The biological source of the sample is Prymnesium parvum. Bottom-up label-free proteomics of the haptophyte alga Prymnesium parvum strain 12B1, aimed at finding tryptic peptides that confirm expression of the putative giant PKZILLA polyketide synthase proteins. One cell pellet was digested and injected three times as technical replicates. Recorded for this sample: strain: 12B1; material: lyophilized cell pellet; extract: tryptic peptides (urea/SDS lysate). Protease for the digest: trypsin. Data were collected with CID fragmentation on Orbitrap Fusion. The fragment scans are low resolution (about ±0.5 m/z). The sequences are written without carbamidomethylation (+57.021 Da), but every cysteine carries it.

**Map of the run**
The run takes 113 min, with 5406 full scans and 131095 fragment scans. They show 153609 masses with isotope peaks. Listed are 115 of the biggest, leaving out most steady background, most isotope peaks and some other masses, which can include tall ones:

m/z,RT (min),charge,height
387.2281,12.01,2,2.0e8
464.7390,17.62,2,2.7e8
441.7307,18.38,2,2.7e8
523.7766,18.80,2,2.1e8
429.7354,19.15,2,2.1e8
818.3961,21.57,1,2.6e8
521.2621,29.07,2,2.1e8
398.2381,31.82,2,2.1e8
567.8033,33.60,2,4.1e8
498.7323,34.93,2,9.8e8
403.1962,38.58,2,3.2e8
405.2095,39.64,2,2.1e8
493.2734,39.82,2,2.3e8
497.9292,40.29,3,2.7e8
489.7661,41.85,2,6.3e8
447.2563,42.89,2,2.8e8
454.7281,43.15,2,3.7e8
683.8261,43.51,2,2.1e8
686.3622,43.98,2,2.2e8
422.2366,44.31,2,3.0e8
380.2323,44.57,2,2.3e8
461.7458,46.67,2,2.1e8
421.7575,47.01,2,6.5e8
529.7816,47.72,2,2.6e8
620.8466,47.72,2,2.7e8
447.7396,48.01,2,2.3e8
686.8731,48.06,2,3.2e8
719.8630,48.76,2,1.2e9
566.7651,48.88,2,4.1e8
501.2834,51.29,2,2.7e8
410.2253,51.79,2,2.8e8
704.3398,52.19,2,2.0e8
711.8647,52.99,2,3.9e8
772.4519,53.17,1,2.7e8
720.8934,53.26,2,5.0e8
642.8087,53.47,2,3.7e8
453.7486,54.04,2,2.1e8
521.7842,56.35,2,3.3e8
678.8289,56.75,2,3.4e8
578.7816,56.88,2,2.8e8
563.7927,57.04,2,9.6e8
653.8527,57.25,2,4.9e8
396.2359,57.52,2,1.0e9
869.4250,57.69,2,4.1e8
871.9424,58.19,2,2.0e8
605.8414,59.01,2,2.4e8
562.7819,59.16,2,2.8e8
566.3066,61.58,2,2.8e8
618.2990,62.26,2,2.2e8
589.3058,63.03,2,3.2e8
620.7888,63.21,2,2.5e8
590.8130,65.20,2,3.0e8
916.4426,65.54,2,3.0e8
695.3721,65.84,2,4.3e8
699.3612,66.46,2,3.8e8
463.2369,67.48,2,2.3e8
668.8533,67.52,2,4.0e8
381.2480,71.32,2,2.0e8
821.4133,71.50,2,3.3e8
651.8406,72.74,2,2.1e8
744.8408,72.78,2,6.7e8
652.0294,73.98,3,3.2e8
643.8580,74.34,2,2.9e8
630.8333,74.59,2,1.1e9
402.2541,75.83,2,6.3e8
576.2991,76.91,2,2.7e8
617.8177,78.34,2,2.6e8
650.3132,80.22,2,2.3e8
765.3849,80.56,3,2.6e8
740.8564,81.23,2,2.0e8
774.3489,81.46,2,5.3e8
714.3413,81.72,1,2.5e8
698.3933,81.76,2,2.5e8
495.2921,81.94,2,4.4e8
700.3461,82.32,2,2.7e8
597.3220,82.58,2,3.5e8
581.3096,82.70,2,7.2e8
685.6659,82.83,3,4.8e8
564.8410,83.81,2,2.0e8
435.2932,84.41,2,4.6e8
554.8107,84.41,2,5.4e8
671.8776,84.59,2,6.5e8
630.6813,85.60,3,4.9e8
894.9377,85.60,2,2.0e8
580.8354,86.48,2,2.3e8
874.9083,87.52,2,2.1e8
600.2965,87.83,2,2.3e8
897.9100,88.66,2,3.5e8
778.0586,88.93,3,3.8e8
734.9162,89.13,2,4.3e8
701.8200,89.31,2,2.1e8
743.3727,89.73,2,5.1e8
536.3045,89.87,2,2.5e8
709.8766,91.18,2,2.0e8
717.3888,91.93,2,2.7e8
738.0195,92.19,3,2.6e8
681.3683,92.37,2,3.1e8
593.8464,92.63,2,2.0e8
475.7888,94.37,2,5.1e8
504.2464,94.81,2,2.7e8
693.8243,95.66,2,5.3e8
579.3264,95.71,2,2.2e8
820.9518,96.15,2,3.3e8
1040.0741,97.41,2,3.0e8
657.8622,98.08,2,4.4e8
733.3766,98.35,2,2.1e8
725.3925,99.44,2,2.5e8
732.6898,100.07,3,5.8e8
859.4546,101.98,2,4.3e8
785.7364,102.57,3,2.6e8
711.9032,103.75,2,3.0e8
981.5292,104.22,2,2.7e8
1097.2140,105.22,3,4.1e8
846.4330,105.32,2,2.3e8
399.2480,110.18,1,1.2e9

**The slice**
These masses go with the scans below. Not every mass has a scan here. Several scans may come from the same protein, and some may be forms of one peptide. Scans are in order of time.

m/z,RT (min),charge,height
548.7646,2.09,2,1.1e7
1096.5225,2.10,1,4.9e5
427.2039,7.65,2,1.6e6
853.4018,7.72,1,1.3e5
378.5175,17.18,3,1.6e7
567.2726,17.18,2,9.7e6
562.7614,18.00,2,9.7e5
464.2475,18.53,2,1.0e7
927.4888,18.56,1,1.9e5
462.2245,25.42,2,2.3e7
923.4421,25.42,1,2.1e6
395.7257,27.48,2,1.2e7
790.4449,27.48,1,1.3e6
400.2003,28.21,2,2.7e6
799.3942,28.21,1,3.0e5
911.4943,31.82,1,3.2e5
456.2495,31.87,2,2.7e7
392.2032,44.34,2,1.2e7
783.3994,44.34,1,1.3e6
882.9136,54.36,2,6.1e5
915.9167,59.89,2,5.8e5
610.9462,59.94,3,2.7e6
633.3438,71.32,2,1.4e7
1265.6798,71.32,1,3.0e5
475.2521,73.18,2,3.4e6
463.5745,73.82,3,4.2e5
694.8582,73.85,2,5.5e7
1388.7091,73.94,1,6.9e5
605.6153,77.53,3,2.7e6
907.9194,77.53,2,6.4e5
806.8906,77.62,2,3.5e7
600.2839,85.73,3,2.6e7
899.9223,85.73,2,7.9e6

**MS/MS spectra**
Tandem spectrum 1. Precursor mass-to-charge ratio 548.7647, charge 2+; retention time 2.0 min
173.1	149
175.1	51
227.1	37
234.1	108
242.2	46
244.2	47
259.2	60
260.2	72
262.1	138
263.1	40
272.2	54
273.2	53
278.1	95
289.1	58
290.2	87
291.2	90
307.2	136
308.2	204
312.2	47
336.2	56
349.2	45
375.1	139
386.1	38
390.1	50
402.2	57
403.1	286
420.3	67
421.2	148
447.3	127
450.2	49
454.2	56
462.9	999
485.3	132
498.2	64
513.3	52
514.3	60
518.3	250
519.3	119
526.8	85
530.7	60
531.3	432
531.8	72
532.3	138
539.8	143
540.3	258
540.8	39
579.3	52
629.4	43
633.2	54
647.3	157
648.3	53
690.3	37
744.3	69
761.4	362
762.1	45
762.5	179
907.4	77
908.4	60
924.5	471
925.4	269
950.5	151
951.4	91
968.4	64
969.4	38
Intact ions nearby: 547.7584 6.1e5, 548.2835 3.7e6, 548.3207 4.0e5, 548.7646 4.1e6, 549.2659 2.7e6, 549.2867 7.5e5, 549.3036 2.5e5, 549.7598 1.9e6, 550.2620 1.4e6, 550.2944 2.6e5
Putative IDs:
1. TAYNEAGKDK: 0.99
From: a variant or close relative of Multifunctional fusion protein (AB1Y20_019795, A0AB34JV15)
Marked peaks: {"173.1": "b2", "244.2": "y2-H2O", "262.1": "y2", "308.2": "a3", "336.2": "b3", "390.1": "y3", "447.3": "y4", "450.2": "b4", "462.9": "y8++", "498.2": "y9++", "518.3": "y5", "539.8": "p-H2O++", "579.3": "b5", "629.4": "y6-H2O", "633.2": "b6-NH3", "647.3": "y6", "648.3": "y6 M+1", "690.3": "b7-NH3", "744.3": "y7-NH3", "761.4": "y7", "907.4": "y8-NH3", "924.5": "y8", "925.4": "y8 M+1", "950.5": "b9", "951.4": "b9 M+1"}

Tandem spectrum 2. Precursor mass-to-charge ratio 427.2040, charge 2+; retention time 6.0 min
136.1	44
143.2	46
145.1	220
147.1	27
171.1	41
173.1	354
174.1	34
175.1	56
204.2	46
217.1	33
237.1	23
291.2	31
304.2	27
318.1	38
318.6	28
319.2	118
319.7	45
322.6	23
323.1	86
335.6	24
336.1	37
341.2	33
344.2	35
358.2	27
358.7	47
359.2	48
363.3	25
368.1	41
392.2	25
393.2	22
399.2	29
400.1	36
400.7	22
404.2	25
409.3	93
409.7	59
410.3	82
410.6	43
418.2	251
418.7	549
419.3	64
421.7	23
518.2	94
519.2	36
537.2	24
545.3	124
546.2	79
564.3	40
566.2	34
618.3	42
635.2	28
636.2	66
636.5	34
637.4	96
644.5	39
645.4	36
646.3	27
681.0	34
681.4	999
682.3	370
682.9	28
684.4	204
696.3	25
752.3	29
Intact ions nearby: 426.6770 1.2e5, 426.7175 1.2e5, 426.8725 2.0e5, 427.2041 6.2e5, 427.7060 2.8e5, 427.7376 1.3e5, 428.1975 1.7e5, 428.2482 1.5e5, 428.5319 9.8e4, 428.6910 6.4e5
Against scan 1, the neutral mass is about 243.12 Da lighter. Shared peaks include scan 1's b2 and b3. Moved by the same mass: scan 1's y3 to 147.1 (y1 here), y4 to 204.2 (y2 here), y6 to 404.2 (y4 here), y7 to 518.2 (y5 here), y8 to 681.4 (y6 here).
Putative IDs:
1. TAYNEAGK: 0.99
From: a variant or close relative of Multifunctional fusion protein (AB1Y20_019795, A0AB34JV15)
Marked peaks: {"136.1": "Y immonium", "145.1": "a2", "147.1": "y1", "173.1": "b2", "204.2": "y2", "319.2": "b3-NH3", "336.1": "b3", "404.2": "y4", "418.2": "p-H2O++", "518.2": "y5", "519.2": "y5 M+1", "681.4": "y6", "682.3": "y6 M+1"}

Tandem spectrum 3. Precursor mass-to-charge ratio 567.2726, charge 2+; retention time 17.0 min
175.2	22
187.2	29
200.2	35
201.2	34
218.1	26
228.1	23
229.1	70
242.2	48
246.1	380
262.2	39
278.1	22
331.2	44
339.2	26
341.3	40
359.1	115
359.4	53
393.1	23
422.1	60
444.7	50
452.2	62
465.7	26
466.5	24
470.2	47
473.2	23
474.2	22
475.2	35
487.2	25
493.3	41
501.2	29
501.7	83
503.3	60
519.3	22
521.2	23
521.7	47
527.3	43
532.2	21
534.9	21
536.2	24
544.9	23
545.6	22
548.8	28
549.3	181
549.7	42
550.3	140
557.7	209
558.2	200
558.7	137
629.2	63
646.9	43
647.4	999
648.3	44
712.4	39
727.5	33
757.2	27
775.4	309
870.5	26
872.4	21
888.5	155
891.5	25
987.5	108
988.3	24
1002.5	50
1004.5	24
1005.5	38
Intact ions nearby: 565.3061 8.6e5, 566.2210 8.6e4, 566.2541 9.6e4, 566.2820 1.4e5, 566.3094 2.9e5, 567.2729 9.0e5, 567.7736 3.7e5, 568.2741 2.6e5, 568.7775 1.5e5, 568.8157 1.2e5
Putative IDs:
1. MNIKPQCDK: 0.99
From: a variant or close relative of Multifunctional fusion protein (AB1Y20_019795, A0AB34JV15)
Marked peaks: {"218.1": "a2", "228.1": "b2-H2O", "229.1": "b2-NH3", "246.1": "b2", "262.2": "y2", "331.2": "a3", "341.3": "b3-H2O", "359.1": "b3", "422.1": "y3", "487.2": "b4", "501.7": "y8++", "532.2": "y4-H2O", "550.3": "y4", "558.2": "p-H2O++", "629.2": "y5-H2O", "647.4": "y5", "648.3": "y5 M+1", "712.4": "b6", "775.4": "y6", "870.5": "y7-H2O", "872.4": "b7", "888.5": "y7", "987.5": "b8", "988.3": "b8 M+1", "1002.5": "y8"}

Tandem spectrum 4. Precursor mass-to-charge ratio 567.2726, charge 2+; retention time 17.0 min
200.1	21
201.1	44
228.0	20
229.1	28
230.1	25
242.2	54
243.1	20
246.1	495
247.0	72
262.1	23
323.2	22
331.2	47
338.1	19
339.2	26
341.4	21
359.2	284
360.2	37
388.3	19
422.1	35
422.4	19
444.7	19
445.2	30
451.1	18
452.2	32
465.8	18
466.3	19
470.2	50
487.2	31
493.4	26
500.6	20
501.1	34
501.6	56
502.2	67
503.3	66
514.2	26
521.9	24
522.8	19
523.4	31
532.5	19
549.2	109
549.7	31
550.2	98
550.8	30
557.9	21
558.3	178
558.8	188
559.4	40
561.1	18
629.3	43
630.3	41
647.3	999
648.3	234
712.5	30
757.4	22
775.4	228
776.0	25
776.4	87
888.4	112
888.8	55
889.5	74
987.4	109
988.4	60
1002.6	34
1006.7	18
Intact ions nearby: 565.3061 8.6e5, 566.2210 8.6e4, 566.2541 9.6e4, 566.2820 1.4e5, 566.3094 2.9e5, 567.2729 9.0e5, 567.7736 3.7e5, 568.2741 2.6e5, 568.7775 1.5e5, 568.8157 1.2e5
Same precursor as scan 3 and at about the same time. The peaks in common include scan 3's b8, y2, y3, y4, y5, y6, y7 and y8.
Putative IDs:
1. MNIKPQCDK: 0.99
From: a variant or close relative of Multifunctional fusion protein (AB1Y20_019795, A0AB34JV15)
Marked peaks: {"228.0": "b2-H2O", "229.1": "b2-NH3", "246.1": "b2", "262.1": "y2", "331.2": "a3", "359.2": "b3", "360.2": "b3 M+1", "422.1": "y3", "470.2": "b4-NH3", "487.2": "b4", "550.2": "y4", "558.3": "p-H2O++", "629.3": "y5-H2O", "647.3": "y5", "648.3": "y5 M+1", "757.4": "y6-H2O", "775.4": "y6", "888.4": "y7", "987.4": "b8", "988.4": "b8 M+1", "1002.6": "y8"}

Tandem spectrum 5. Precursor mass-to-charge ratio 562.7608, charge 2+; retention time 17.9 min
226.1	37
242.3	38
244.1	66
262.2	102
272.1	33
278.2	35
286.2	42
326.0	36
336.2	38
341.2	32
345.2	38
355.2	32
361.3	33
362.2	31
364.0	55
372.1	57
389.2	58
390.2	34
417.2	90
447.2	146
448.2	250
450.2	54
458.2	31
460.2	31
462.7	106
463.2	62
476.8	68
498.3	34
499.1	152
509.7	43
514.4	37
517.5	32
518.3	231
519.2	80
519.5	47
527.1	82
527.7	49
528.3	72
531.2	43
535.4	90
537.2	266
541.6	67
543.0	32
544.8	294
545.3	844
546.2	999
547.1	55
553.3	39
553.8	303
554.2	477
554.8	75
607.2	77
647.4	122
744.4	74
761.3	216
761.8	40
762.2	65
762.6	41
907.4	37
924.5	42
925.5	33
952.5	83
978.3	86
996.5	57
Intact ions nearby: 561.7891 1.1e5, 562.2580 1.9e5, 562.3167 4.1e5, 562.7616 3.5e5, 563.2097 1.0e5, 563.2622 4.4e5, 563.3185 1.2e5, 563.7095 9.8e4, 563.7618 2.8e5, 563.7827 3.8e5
Relative to scan 1, this peptide measures about 27.99 Da heavier. Recurring here: scan 1's y2, y3, y4, y5, y6, y7 and y8++. Moved by the same mass: that scan's b5 to 607.2, b9 to 978.3.
Putative IDs:
1. [+27.9949]-TAYNEAGKDK: 0.90
From: a variant or close relative of Multifunctional fusion protein (AB1Y20_019795, A0AB34JV15)
Marked peaks: {"244.1": "y2-H2O", "262.2": "y2", "336.2": "a3", "390.2": "y3", "447.2": "y4", "450.2": "a4", "460.2": "b4-H2O", "462.7": "y8++", "518.3": "y5", "519.2": "y5 M+1", "554.2": "p-H2O++", "607.2": "b5", "647.4": "y6", "744.4": "y7-NH3", "761.3": "y7", "907.4": "y8-NH3", "978.3": "b9"}

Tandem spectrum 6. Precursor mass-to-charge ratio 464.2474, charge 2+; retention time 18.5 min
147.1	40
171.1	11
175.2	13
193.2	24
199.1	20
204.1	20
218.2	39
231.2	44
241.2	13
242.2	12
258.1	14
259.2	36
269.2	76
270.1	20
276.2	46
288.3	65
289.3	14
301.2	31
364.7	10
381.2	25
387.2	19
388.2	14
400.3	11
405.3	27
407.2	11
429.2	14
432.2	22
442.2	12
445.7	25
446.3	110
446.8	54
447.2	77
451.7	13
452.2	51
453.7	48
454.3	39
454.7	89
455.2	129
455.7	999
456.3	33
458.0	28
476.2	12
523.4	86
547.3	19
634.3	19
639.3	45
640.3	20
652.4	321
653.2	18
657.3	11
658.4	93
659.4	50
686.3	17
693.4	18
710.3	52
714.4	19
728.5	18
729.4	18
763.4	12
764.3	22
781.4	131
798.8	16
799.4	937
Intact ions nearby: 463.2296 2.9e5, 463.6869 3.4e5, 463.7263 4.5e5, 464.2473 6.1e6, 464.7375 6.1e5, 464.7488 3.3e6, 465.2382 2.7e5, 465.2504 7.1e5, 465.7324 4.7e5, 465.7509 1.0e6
Putative IDs:
1. KFEAAYAK: 0.99
From: a variant or close relative of Multifunctional fusion protein (AB1Y20_019795, A0AB34JV15)
Marked peaks: {"147.1": "y1", "218.2": "y2", "259.2": "b2-NH3", "276.2": "b2", "381.2": "y3", "405.3": "b3", "452.2": "y4", "455.2": "p-H2O++", "523.4": "y5", "652.4": "y6", "710.3": "b6", "764.3": "b7-NH3", "781.4": "b7", "799.4": "y7"}

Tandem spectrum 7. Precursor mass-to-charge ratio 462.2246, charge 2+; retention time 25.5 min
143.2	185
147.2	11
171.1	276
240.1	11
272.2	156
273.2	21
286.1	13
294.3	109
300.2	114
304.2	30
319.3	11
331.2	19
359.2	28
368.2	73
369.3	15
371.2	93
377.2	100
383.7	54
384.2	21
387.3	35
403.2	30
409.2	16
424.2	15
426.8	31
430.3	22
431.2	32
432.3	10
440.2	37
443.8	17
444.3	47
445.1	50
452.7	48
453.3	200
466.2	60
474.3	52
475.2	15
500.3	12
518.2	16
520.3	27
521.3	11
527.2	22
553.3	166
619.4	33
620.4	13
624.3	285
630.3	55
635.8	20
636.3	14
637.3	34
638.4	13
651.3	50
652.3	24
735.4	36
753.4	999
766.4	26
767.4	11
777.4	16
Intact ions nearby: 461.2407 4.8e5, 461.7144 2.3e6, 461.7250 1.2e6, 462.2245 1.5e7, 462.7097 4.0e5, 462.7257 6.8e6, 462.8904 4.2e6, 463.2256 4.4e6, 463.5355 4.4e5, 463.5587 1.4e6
Putative IDs:
1. AVEASGDFK: 0.99
From: a variant or close relative of Multifunctional fusion protein (AB1Y20_019795, A0AB34JV15)
Marked peaks: {"143.2": "a2", "147.2": "y1", "171.1": "b2", "272.2": "a3", "294.3": "y2", "300.2": "b3", "371.2": "b4", "377.2": "y7++", "426.8": "y8++", "430.3": "a5", "440.2": "b5-H2O", "453.3": "p-H2O++", "466.2": "y4", "553.3": "y5", "624.3": "y6", "630.3": "b7", "735.4": "y7-H2O", "753.4": "y7"}

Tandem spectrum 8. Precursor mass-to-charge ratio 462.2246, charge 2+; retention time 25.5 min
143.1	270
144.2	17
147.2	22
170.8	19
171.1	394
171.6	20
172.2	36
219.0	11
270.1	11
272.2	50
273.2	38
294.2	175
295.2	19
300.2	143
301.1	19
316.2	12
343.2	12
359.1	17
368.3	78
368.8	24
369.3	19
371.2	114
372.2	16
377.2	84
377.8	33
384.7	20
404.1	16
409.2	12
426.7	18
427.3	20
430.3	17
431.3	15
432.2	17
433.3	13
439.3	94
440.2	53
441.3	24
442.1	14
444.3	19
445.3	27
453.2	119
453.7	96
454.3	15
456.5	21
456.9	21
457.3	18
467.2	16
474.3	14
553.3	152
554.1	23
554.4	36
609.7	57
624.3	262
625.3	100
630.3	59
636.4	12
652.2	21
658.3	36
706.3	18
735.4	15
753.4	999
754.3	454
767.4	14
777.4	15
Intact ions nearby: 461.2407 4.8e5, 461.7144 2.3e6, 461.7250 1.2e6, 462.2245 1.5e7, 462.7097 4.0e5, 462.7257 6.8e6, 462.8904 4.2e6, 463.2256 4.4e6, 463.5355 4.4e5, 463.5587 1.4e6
The same precursor as scan 7 and at about the same time. Shared peaks include scan 7's b4, b7, y1, y2, y5, y6, y7 and y7++.
Putative IDs:
1. AVEASGDFK: 0.99
From: a variant or close relative of Multifunctional fusion protein (AB1Y20_019795, A0AB34JV15)
Marked peaks: {"143.1": "a2", "147.2": "y1", "171.1": "b2", "272.2": "a3", "294.2": "y2", "300.2": "b3", "371.2": "b4", "372.2": "b4 M+1", "377.2": "y7++", "453.2": "p-H2O++", "553.3": "y5", "554.1": "y5 M+1", "624.3": "y6", "625.3": "y6 M+1", "630.3": "b7", "753.4": "y7", "754.3": "y7 M+1"}

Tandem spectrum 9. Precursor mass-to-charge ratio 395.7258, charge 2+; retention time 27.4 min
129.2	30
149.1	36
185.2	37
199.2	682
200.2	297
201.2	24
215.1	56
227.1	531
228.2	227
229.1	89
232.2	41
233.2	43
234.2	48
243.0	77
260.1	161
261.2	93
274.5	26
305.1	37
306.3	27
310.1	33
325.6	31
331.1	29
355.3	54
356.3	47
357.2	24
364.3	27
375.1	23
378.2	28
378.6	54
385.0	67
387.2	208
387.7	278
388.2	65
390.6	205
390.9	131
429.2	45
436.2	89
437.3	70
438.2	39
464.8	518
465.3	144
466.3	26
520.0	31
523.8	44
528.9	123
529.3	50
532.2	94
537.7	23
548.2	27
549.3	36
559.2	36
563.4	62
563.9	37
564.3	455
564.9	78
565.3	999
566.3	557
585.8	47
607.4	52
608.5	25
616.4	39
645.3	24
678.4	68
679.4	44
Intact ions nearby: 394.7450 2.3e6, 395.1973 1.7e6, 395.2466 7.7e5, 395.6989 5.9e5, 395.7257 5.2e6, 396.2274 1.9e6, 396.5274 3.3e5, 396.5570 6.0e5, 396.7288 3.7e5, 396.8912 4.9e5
Putative IDs:
1. LIQMASK: 0.90
From: a variant or close relative of Multifunctional fusion protein (AB1Y20_019795, A0AB34JV15)
Marked peaks: {"199.2": "a2", "227.1": "b2", "234.2": "y2", "305.1": "y3", "355.3": "b3", "436.2": "y4", "564.3": "y5"}

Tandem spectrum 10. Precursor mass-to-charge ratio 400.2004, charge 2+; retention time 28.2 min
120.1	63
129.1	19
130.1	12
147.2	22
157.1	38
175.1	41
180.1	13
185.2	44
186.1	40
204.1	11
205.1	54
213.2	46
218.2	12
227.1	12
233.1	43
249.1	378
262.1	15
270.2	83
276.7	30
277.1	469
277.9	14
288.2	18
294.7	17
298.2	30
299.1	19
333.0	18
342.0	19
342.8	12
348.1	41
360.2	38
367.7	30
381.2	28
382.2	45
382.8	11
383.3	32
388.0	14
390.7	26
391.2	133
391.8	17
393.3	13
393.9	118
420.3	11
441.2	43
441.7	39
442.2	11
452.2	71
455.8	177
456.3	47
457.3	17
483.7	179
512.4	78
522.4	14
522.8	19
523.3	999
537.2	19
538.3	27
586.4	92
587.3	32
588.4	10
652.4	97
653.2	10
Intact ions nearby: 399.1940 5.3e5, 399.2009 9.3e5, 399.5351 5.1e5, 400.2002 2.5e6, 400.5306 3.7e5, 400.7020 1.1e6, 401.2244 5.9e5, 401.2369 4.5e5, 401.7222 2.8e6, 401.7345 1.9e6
Relative to scan 6, the neutral mass is about 128.09 Da lighter. Shared peaks include that scan's y1, y3, y4, y5 and y6. Shifted by that mass: that scan's b3 to 277.1 (b2 here).
Putative IDs:
1. FEAAYAK: 0.99
From: a variant or close relative of Multifunctional fusion protein (AB1Y20_019795, A0AB34JV15)
Marked peaks: {"147.2": "y1", "249.1": "a2", "277.1": "b2", "348.1": "b3", "381.2": "y3", "452.2": "y4", "523.3": "y5", "652.4": "y6"}

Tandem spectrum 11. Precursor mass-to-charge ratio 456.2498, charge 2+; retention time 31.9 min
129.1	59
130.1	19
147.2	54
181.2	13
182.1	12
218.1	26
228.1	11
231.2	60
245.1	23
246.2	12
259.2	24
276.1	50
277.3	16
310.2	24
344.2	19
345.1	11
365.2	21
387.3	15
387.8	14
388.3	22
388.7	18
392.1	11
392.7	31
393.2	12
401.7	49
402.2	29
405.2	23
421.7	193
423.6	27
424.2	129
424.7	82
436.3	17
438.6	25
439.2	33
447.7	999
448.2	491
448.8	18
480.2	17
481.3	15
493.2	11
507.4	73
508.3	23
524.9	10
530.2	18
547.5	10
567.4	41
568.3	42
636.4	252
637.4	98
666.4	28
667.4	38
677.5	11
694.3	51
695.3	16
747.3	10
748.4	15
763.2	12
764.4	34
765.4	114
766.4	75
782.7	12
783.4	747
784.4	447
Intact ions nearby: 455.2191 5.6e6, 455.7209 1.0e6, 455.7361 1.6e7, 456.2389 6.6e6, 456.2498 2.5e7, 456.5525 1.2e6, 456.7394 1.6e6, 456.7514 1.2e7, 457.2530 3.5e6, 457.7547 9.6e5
Putative IDs:
1. KFEAAFAK: 0.99
From: a variant or close relative of Multifunctional fusion protein (AB1Y20_019795, A0AB34JV15)
Marked peaks: {"129.1": "y1-H2O", "147.2": "y1", "218.1": "y2", "259.2": "b2-NH3", "276.1": "b2", "365.2": "y3", "388.3": "b3-NH3", "405.2": "b3", "447.7": "p-H2O++", "448.2": "p-NH3++", "507.4": "y5", "508.3": "y5 M+1", "636.4": "y6", "637.4": "y6 M+1", "666.4": "a6", "694.3": "b6", "695.3": "b6 M+1", "765.4": "b7", "783.4": "y7", "784.4": "y7 M+1"}

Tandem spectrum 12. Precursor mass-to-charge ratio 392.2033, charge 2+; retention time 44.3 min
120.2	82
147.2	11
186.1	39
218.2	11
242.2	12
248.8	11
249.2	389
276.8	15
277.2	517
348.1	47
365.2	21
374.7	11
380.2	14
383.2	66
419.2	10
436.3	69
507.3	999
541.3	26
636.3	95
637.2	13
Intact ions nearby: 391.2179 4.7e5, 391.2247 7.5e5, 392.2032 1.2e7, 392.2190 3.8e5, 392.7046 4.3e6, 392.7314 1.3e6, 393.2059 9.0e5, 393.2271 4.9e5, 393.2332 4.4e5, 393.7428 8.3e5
Compared with scan 11, this peptide measures about 128.09 Da lighter. Shared peaks include that scan's y3, y5 and y6. Moved by the same mass: scan 11's b3 to 277.2 (b2 here).
Putative IDs:
1. FEAAFAK: 0.99
From: a variant or close relative of Multifunctional fusion protein (AB1Y20_019795, A0AB34JV15)
Marked peaks: {"249.2": "a2", "277.2": "b2", "365.2": "y3", "383.2": "p-H2O++", "436.3": "y4", "507.3": "y5", "636.3": "y6"}

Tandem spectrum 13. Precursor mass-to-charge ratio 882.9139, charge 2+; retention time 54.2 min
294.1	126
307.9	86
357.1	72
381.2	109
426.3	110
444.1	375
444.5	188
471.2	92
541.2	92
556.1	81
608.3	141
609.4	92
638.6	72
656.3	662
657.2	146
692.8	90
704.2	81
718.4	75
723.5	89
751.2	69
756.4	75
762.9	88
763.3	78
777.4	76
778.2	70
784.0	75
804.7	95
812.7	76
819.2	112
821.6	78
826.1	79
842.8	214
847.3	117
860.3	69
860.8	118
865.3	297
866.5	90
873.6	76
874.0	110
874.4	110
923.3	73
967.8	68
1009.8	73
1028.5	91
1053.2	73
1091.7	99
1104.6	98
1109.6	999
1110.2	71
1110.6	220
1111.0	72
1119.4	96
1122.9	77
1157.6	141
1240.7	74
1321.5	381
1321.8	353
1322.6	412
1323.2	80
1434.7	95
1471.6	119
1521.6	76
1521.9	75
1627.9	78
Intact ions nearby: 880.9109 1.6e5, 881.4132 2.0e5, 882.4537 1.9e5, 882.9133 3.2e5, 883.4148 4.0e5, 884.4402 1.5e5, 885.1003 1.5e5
Putative IDs:
1. DKSLPDPSTTDNAEFK: 0.99
From: a variant or close relative of Multifunctional fusion protein (AB1Y20_019795, A0AB34JV15)
Marked peaks: {"294.1": "y2", "426.3": "b4-H2O", "444.1": "b4", "471.2": "b9++", "541.2": "b5", "608.3": "y5", "656.3": "b6", "657.2": "b6 M+1", "723.5": "y6", "874.0": "p-H2O++", "923.3": "b9-H2O", "1109.6": "y10", "1157.6": "b11", "1321.5": "y12", "1434.7": "y13", "1471.6": "b14", "1521.6": "y14"}

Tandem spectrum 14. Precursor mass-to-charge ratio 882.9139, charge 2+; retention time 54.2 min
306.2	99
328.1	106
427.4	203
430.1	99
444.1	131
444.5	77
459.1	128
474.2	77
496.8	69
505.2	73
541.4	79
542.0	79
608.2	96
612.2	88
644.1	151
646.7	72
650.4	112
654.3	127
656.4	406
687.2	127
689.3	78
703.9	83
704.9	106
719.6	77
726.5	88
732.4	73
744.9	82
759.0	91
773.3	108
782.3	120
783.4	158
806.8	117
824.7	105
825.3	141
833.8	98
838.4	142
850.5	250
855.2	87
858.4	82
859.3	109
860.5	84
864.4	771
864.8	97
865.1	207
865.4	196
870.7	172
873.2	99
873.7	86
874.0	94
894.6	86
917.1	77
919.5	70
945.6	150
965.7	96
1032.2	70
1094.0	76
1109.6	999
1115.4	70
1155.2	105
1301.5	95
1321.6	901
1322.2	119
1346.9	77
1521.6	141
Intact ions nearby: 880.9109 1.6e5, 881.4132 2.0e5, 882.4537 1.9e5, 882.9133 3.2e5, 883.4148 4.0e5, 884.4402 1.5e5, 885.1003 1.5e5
Same precursor as scan 13 and at about the same time. The peaks in common include scan 13's b4, b5, b6, y5, y10, y12 and y14.
Putative IDs:
1. DKSLPDPSTTDNAEFK: 0.90
From: a variant or close relative of Multifunctional fusion protein (AB1Y20_019795, A0AB34JV15)
Marked peaks: {"427.4": "b4-NH3", "444.1": "b4", "541.4": "b5", "608.2": "y5", "656.4": "b6", "825.3": "y15++", "1109.6": "y10", "1321.6": "y12", "1521.6": "y14"}

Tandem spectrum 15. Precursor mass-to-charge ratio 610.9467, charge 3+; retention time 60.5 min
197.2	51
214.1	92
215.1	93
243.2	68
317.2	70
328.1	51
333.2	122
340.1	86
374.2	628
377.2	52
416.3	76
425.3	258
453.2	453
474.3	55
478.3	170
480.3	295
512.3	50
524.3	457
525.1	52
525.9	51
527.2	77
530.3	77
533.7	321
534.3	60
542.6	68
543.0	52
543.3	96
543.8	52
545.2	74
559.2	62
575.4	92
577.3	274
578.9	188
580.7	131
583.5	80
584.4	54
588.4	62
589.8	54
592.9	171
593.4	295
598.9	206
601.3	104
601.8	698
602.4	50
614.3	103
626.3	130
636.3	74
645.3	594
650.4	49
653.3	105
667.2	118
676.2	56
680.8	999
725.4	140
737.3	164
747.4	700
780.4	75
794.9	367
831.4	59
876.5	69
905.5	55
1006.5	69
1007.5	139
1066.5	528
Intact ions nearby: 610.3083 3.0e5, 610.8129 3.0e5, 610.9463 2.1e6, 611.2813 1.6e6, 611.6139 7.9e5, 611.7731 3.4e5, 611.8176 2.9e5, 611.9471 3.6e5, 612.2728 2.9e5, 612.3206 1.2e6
Putative IDs:
1. ELDLAEHEM[+15.9949]PGLM[+15.9949]SAR: 0.99
From: a variant or close relative of Multifunctional fusion protein (AB1Y20_019795, A0AB34JV15)
Marked peaks: {"215.1": "a2", "243.2": "b2", "333.2": "y3", "340.1": "b3-H2O", "374.2": "y7++", "453.2": "b4-H2O", "480.3": "y4", "512.3": "y9++", "524.3": "b5-H2O", "533.7": "b9-H2O++", "543.0": "b9++", "575.4": "y5-H2O", "580.7": "y10++", "593.4": "y5", "636.3": "y11-H2O++", "645.3": "y11++", "650.4": "y6", "653.3": "b6-H2O", "676.2": "b12++", "680.8": "y12++", "737.3": "y13++", "747.4": "y7", "780.4": "a7", "794.9": "y14++", "1006.5": "y9-NH3", "1066.5": "b9-H2O"}

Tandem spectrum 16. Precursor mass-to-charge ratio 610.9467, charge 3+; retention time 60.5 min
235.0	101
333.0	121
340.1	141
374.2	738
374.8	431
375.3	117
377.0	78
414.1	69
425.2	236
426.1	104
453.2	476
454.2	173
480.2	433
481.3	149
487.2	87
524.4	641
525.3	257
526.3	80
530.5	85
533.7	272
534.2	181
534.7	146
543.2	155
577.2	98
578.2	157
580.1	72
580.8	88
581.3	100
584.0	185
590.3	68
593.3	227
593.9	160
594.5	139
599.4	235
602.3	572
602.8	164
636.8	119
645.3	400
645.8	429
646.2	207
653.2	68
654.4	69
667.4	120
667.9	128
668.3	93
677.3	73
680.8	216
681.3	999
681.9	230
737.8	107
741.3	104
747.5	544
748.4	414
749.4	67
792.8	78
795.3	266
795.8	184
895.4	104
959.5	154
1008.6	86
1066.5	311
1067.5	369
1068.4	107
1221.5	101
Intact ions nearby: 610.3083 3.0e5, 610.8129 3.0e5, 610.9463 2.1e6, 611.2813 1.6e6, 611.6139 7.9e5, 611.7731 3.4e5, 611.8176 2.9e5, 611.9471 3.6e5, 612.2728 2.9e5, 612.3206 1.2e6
Same precursor as scan 15 and at about the same time. Recurring here: that scan's y5, y7, y7++, y10++, y11++, y12++, y13++ and y14++.
Putative IDs:
1. ELDLAEHEM[+15.9949]PGLM[+15.9949]SAR: 0.99
From: a variant or close relative of Multifunctional fusion protein (AB1Y20_019795, A0AB34JV15)
Marked peaks: {"333.0": "y3", "340.1": "b3-H2O", "374.2": "y7++", "453.2": "b4-H2O", "454.2": "b4-H2O M+1", "480.2": "y4", "481.3": "y4 M+1", "524.4": "b5-H2O or y14-H2O+++", "530.5": "y14+++", "533.7": "b9-H2O++", "580.8": "y10++", "593.3": "y5", "645.8": "y11++", "653.2": "b6-H2O", "654.4": "b6-NH3", "667.4": "b12-H2O++", "680.8": "y12++", "737.8": "y13++", "747.5": "y7", "795.3": "y14++"}

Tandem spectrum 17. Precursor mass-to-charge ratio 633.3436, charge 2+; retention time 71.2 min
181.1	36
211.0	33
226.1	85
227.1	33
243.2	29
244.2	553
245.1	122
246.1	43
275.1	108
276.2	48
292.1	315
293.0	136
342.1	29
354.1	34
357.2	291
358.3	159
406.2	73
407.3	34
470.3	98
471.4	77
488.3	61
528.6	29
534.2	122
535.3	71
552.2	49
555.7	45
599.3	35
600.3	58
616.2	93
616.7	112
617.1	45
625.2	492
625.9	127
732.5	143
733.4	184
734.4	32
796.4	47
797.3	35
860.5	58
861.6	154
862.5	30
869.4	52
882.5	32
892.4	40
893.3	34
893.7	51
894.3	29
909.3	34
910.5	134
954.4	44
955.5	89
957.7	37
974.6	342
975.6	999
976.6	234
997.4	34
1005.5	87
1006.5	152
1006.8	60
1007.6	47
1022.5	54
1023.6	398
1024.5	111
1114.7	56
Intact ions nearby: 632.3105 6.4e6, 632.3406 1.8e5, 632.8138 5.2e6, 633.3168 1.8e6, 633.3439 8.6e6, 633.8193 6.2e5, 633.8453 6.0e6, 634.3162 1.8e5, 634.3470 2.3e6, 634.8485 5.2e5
Putative IDs:
1. YQNQVYLLPK: 0.99
From: a variant or close relative of Multifunctional fusion protein (AB1Y20_019795, A0AB34JV15)
Marked peaks: {"226.1": "y2-H2O", "244.2": "y2", "275.1": "b2-NH3", "292.1": "b2", "357.2": "y3", "406.2": "b3", "470.3": "y4", "534.2": "b4", "616.2": "b5-NH3", "625.2": "p-NH3++", "732.5": "y6", "796.4": "b6", "860.5": "y7", "892.4": "b7-NH3", "909.3": "b7", "974.6": "y8", "1005.5": "b8-NH3", "1022.5": "b8"}

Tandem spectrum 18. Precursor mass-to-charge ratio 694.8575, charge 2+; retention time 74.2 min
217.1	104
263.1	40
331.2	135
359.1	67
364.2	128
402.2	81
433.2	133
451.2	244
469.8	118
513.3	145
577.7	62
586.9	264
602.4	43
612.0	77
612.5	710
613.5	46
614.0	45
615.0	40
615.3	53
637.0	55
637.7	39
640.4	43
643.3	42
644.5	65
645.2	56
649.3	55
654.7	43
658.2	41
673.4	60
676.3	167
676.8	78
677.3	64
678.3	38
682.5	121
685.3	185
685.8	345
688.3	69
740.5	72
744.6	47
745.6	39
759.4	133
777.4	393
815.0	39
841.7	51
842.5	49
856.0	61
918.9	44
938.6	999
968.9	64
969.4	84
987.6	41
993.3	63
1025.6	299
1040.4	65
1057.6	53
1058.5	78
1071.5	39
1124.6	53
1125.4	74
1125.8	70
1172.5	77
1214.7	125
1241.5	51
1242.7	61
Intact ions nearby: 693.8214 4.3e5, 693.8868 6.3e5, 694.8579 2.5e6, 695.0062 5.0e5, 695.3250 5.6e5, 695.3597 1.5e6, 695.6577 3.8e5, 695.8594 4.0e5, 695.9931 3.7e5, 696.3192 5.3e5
Putative IDs:
1. SEFSPTQPLAGVR: 0.99
From: a variant or close relative of Multifunctional fusion protein (AB1Y20_019795, A0AB34JV15)
Marked peaks: {"217.1": "b2", "331.2": "y3", "364.2": "b3", "402.2": "y4", "433.2": "b4-H2O", "451.2": "b4", "469.8": "y9++", "513.3": "y10++", "586.9": "y11++", "612.5": "y6", "613.5": "y6 M+1", "649.3": "b6", "685.8": "p-H2O++", "740.5": "y7", "759.4": "b7-H2O", "777.4": "b7", "938.6": "y9", "969.4": "b9-H2O", "987.6": "b9", "1025.6": "y10", "1058.5": "b10", "1214.7": "b12"}

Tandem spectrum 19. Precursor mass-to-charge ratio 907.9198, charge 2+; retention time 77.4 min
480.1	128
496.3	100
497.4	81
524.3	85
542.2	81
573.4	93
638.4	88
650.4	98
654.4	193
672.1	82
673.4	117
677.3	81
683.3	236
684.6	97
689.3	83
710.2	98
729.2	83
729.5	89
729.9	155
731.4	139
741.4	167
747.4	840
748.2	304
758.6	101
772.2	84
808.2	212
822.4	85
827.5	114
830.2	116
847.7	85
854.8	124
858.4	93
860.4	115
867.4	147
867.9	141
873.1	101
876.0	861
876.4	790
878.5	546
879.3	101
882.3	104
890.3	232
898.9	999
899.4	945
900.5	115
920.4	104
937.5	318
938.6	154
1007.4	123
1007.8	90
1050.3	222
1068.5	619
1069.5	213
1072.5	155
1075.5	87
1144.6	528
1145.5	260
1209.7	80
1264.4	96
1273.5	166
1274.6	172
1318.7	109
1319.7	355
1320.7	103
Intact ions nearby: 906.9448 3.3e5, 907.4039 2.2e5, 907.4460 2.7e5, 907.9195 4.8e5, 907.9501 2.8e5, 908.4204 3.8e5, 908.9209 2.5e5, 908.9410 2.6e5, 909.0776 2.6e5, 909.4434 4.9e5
Putative IDs:
1. ELDLAEHEMPGLM[+15.9949]SAR: 0.99
From: a variant or close relative of Multifunctional fusion protein (AB1Y20_019795, A0AB34JV15)
Marked peaks: {"524.3": "b5-H2O", "542.2": "b5", "650.4": "y6", "729.5": "y13++ or y7-H2O", "747.4": "y7", "860.4": "y8-H2O", "878.5": "y8", "898.9": "p-H2O++", "937.5": "b8", "938.6": "b8 M+1", "1007.4": "y9", "1068.5": "b9", "1069.5": "b9 M+1", "1144.6": "y10", "1145.5": "y10 M+1", "1273.5": "y11"}

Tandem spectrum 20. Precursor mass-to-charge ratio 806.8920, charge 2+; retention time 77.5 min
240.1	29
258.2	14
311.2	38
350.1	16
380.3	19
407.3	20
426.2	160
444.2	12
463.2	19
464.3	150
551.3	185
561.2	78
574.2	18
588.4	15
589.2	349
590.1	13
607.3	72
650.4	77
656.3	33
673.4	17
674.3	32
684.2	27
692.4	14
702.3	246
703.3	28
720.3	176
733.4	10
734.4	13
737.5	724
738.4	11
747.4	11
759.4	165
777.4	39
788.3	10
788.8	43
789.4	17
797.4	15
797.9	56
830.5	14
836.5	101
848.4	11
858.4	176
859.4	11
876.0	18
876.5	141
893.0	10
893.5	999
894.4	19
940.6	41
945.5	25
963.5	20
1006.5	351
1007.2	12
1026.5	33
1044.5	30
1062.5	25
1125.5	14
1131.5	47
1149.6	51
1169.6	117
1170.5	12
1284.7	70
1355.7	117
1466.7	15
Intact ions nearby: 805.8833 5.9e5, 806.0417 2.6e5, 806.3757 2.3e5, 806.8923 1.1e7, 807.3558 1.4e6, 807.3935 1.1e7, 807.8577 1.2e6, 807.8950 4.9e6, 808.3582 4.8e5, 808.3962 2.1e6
Putative IDs:
1. EQADYIGVSVSGPYK: 0.99
From: a variant or close relative of Multifunctional fusion protein (AB1Y20_019795, A0AB34JV15)
Marked peaks: {"240.1": "b2-H2O", "311.2": "b3-H2O", "407.3": "y3", "426.2": "b4-H2O", "444.2": "b4", "464.3": "y4", "551.3": "y5", "589.2": "b5-H2O", "607.3": "b5", "650.4": "y6", "702.3": "b6-H2O", "720.3": "b6", "737.5": "y7", "738.4": "y7 M+1", "759.4": "b7-H2O", "777.4": "b7", "797.9": "p-H2O++", "836.5": "y8", "858.4": "b8-H2O", "876.5": "b8", "893.5": "y9", "894.4": "y9 M+1", "945.5": "b9-H2O", "963.5": "b9", "1006.5": "y10", "1044.5": "b10-H2O", "1062.5": "b10", "1131.5": "b11-H2O", "1149.6": "b11", "1169.6": "y11", "1170.5": "y11 M+1", "1284.7": "y12", "1355.7": "y13"}

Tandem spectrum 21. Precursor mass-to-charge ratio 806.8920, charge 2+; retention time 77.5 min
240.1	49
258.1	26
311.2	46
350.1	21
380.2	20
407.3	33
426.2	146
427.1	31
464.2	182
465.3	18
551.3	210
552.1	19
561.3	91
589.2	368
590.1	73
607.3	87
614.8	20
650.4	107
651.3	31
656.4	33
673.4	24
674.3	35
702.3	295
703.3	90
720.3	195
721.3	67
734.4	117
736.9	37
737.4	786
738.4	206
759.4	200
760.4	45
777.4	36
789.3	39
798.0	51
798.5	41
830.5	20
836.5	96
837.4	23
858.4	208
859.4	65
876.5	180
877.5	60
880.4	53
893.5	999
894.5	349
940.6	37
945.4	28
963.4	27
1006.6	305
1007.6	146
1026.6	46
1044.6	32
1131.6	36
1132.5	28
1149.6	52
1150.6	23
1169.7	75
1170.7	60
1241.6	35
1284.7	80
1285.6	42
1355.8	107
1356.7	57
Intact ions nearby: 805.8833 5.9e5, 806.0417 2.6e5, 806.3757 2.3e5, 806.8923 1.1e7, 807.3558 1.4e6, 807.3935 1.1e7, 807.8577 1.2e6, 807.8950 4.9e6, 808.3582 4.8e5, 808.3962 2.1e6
The same precursor as scan 20 and at about the same time. Recurring here: scan 20's y6, y7, y8, y9, y10, y11, y12 and y13.
Putative IDs:
1. EQADYIGVSVSGPYK: 0.99
From: a variant or close relative of Multifunctional fusion protein (AB1Y20_019795, A0AB34JV15)
Marked peaks: {"240.1": "b2-H2O", "258.1": "b2", "311.2": "b3-H2O", "407.3": "y3", "426.2": "b4-H2O", "464.2": "y4", "465.3": "y4 M+1", "551.3": "y5", "589.2": "b5-H2O", "607.3": "b5", "650.4": "y6", "651.3": "y6 M+1", "702.3": "b6-H2O", "720.3": "b6", "721.3": "b6 M+1", "737.4": "y7", "738.4": "y7 M+1", "759.4": "b7-H2O", "777.4": "b7", "798.0": "p-H2O++", "836.5": "y8", "837.4": "y8 M+1", "858.4": "b8-H2O", "876.5": "b8", "877.5": "b8 M+1", "893.5": "y9", "894.5": "y9 M+1", "945.4": "b9-H2O", "963.4": "b9", "1006.6": "y10", "1007.6": "y10 M+1", "1044.6": "b10-H2O", "1131.6": "b11-H2O", "1149.6": "b11", "1150.6": "b11 M+1", "1169.7": "y11", "1170.7": "y11 M+1", "1284.7": "y12", "1355.8": "y13", "1356.7": "y13 M+1"}

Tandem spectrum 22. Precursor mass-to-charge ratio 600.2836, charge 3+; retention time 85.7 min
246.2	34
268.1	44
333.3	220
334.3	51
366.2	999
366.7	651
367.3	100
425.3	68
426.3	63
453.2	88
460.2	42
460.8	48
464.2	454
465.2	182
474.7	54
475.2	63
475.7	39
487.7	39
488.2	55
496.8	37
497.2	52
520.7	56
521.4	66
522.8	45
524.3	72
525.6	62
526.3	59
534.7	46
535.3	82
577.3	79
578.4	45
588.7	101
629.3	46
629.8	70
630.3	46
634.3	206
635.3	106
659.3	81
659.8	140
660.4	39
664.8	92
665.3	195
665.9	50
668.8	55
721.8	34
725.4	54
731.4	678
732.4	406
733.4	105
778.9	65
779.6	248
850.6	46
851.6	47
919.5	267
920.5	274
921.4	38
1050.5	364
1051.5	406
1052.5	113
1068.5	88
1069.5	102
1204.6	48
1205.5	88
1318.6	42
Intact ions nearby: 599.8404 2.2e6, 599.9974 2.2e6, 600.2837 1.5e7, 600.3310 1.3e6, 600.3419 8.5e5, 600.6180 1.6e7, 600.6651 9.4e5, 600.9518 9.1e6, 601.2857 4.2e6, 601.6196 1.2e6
Against scan 19, the neutral mass is about 16.00 Da lighter. Shared peaks include scan 19's b9. Shifted by that mass: scan 19's y6 to 634.3, y7 to 731.4.
Putative IDs:
1. ELDLAEHEMPGLMSAR: 0.98
From: a variant or close relative of Multifunctional fusion protein (AB1Y20_019795, A0AB34JV15)
Marked peaks: {"246.2": "y2", "333.3": "y3", "366.2": "y7++", "453.2": "b4-H2O", "460.2": "b8-H2O++", "464.2": "y4", "465.2": "y4 M+1", "524.3": "b5-H2O", "534.7": "b9++", "577.3": "y5", "629.3": "y11++", "634.3": "y6", "635.3": "y6 M+1", "659.3": "b12-H2O++", "664.8": "y12++", "731.4": "y7", "732.4": "y7 M+1", "778.9": "y14++", "919.5": "b8-H2O", "1050.5": "b9-H2O", "1068.5": "b9", "1204.6": "b11-H2O"}

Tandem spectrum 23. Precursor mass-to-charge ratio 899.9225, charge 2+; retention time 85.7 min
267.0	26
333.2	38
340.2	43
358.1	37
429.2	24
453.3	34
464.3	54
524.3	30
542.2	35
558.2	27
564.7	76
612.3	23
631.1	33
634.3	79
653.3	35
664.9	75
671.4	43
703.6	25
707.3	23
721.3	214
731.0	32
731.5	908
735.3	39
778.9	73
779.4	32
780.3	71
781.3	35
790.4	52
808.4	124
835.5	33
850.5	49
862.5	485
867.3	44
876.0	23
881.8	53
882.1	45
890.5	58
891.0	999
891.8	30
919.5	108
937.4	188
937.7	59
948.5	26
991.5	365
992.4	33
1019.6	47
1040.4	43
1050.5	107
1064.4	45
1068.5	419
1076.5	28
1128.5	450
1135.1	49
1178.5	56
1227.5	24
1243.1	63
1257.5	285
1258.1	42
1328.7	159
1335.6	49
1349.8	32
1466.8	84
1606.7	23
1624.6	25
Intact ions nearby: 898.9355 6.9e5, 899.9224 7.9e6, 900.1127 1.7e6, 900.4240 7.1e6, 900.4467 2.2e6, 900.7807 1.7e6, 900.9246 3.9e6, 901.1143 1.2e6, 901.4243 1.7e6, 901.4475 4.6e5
Same neutral mass as scan 22, in a different charge state and at about the same time. Recurring here: scan 22's b9, y3, y4, y6, y7, y12++ and y14++.
Putative IDs:
1. ELDLAEHEMPGLMSAR: 0.98
From: a variant or close relative of Multifunctional fusion protein (AB1Y20_019795, A0AB34JV15)
Marked peaks: {"333.2": "y3", "340.2": "b3-H2O", "358.1": "b3", "453.3": "b4-H2O", "464.3": "y4", "524.3": "b5-H2O", "542.2": "b5", "634.3": "y6", "653.3": "b6-H2O", "664.9": "y12++", "671.4": "b6", "721.3": "y13++", "731.5": "y7", "778.9": "y14++", "780.3": "a7", "790.4": "b7-H2O", "808.4": "b7", "835.5": "y15++", "862.5": "y8", "891.0": "p-H2O++", "919.5": "b8-H2O", "937.4": "b8", "991.5": "y9", "992.4": "y9 M+1", "1050.5": "b9-H2O", "1068.5": "b9", "1128.5": "y10", "1257.5": "y11", "1328.7": "y12", "1335.6": "b12", "1466.8": "b13", "1606.7": "b15-H2O", "1624.6": "b15"}

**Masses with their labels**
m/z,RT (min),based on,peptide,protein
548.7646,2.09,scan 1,TAYNEAGKDK,a variant or close relative of Multifunctional fusion protein (A0AB34JV15)
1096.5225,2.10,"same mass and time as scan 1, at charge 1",TAYNEAGKDK,a variant or close relative of Multifunctional fusion protein (A0AB34JV15)
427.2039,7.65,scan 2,TAYNEAGK,a variant or close relative of Multifunctional fusion protein (A0AB34JV15)
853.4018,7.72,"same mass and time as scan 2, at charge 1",TAYNEAGK,a variant or close relative of Multifunctional fusion protein (A0AB34JV15)
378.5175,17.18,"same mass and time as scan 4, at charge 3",MNIKPQCDK,a variant or close relative of Multifunctional fusion protein (A0AB34JV15)
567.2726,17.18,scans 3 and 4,MNIKPQCDK,a variant or close relative of Multifunctional fusion protein (A0AB34JV15)
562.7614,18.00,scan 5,[+27.9949]-TAYNEAGKDK,a variant or close relative of Multifunctional fusion protein (A0AB34JV15)
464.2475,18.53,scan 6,KFEAAYAK,a variant or close relative of Multifunctional fusion protein (A0AB34JV15)
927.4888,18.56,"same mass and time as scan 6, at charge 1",KFEAAYAK,a variant or close relative of Multifunctional fusion protein (A0AB34JV15)
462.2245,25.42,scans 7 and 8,AVEASGDFK,a variant or close relative of Multifunctional fusion protein (A0AB34JV15)
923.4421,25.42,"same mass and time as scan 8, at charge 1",AVEASGDFK,a variant or close relative of Multifunctional fusion protein (A0AB34JV15)
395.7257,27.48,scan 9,LIQMASK,a variant or close relative of Multifunctional fusion protein (A0AB34JV15)
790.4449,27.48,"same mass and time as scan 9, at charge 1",LIQMASK,a variant or close relative of Multifunctional fusion protein (A0AB34JV15)
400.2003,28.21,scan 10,FEAAYAK,a variant or close relative of Multifunctional fusion protein (A0AB34JV15)
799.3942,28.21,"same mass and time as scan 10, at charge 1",FEAAYAK,a variant or close relative of Multifunctional fusion protein (A0AB34JV15)
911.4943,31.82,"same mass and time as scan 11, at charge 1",KFEAAFAK,a variant or close relative of Multifunctional fusion protein (A0AB34JV15)
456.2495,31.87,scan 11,KFEAAFAK,a variant or close relative of Multifunctional fusion protein (A0AB34JV15)
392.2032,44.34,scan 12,FEAAFAK,a variant or close relative of Multifunctional fusion protein (A0AB34JV15)
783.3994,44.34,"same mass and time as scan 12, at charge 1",FEAAFAK,a variant or close relative of Multifunctional fusion protein (A0AB34JV15)
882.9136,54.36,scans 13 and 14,DKSLPDPSTTDNAEFK,a variant or close relative of Multifunctional fusion protein (A0AB34JV15)
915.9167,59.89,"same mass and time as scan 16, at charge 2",ELDLAEHEM[+15.9949]PGLM[+15.9949]SAR,a variant or close relative of Multifunctional fusion protein (A0AB34JV15)
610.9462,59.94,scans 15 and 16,ELDLAEHEM[+15.9949]PGLM[+15.9949]SAR,a variant or close relative of Multifunctional fusion protein (A0AB34JV15)
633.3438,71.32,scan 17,YQNQVYLLPK,a variant or close relative of Multifunctional fusion protein (A0AB34JV15)
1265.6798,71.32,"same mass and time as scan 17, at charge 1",YQNQVYLLPK,a variant or close relative of Multifunctional fusion protein (A0AB34JV15)
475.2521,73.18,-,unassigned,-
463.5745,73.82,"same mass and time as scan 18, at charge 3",SEFSPTQPLAGVR,a variant or close relative of Multifunctional fusion protein (A0AB34JV15)
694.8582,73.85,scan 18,SEFSPTQPLAGVR,a variant or close relative of Multifunctional fusion protein (A0AB34JV15)
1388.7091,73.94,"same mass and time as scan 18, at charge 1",SEFSPTQPLAGVR,a variant or close relative of Multifunctional fusion protein (A0AB34JV15)
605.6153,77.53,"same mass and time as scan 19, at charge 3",ELDLAEHEMPGLM[+15.9949]SAR,a variant or close relative of Multifunctional fusion protein (A0AB34JV15)
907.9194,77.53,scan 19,ELDLAEHEMPGLM[+15.9949]SAR,a variant or close relative of Multifunctional fusion protein (A0AB34JV15)
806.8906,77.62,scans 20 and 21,EQADYIGVSVSGPYK,a variant or close relative of Multifunctional fusion protein (A0AB34JV15)
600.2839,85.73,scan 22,ELDLAEHEMPGLMSAR,a variant or close relative of Multifunctional fusion protein (A0AB34JV15)
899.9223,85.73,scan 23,ELDLAEHEMPGLMSAR,a variant or close relative of Multifunctional fusion protein (A0AB34JV15)

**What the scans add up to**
- Scans 1, 2, 3, 4, 5, 6, 7, 8, 9, 10, 11, 12, 13, 14, 15, 16, 17, 18, 19, 20, 21, 22 and 23: 14 peptides of Multifunctional fusion protein (AB1Y20_019795, A0AB34JV15) or of its close relatives.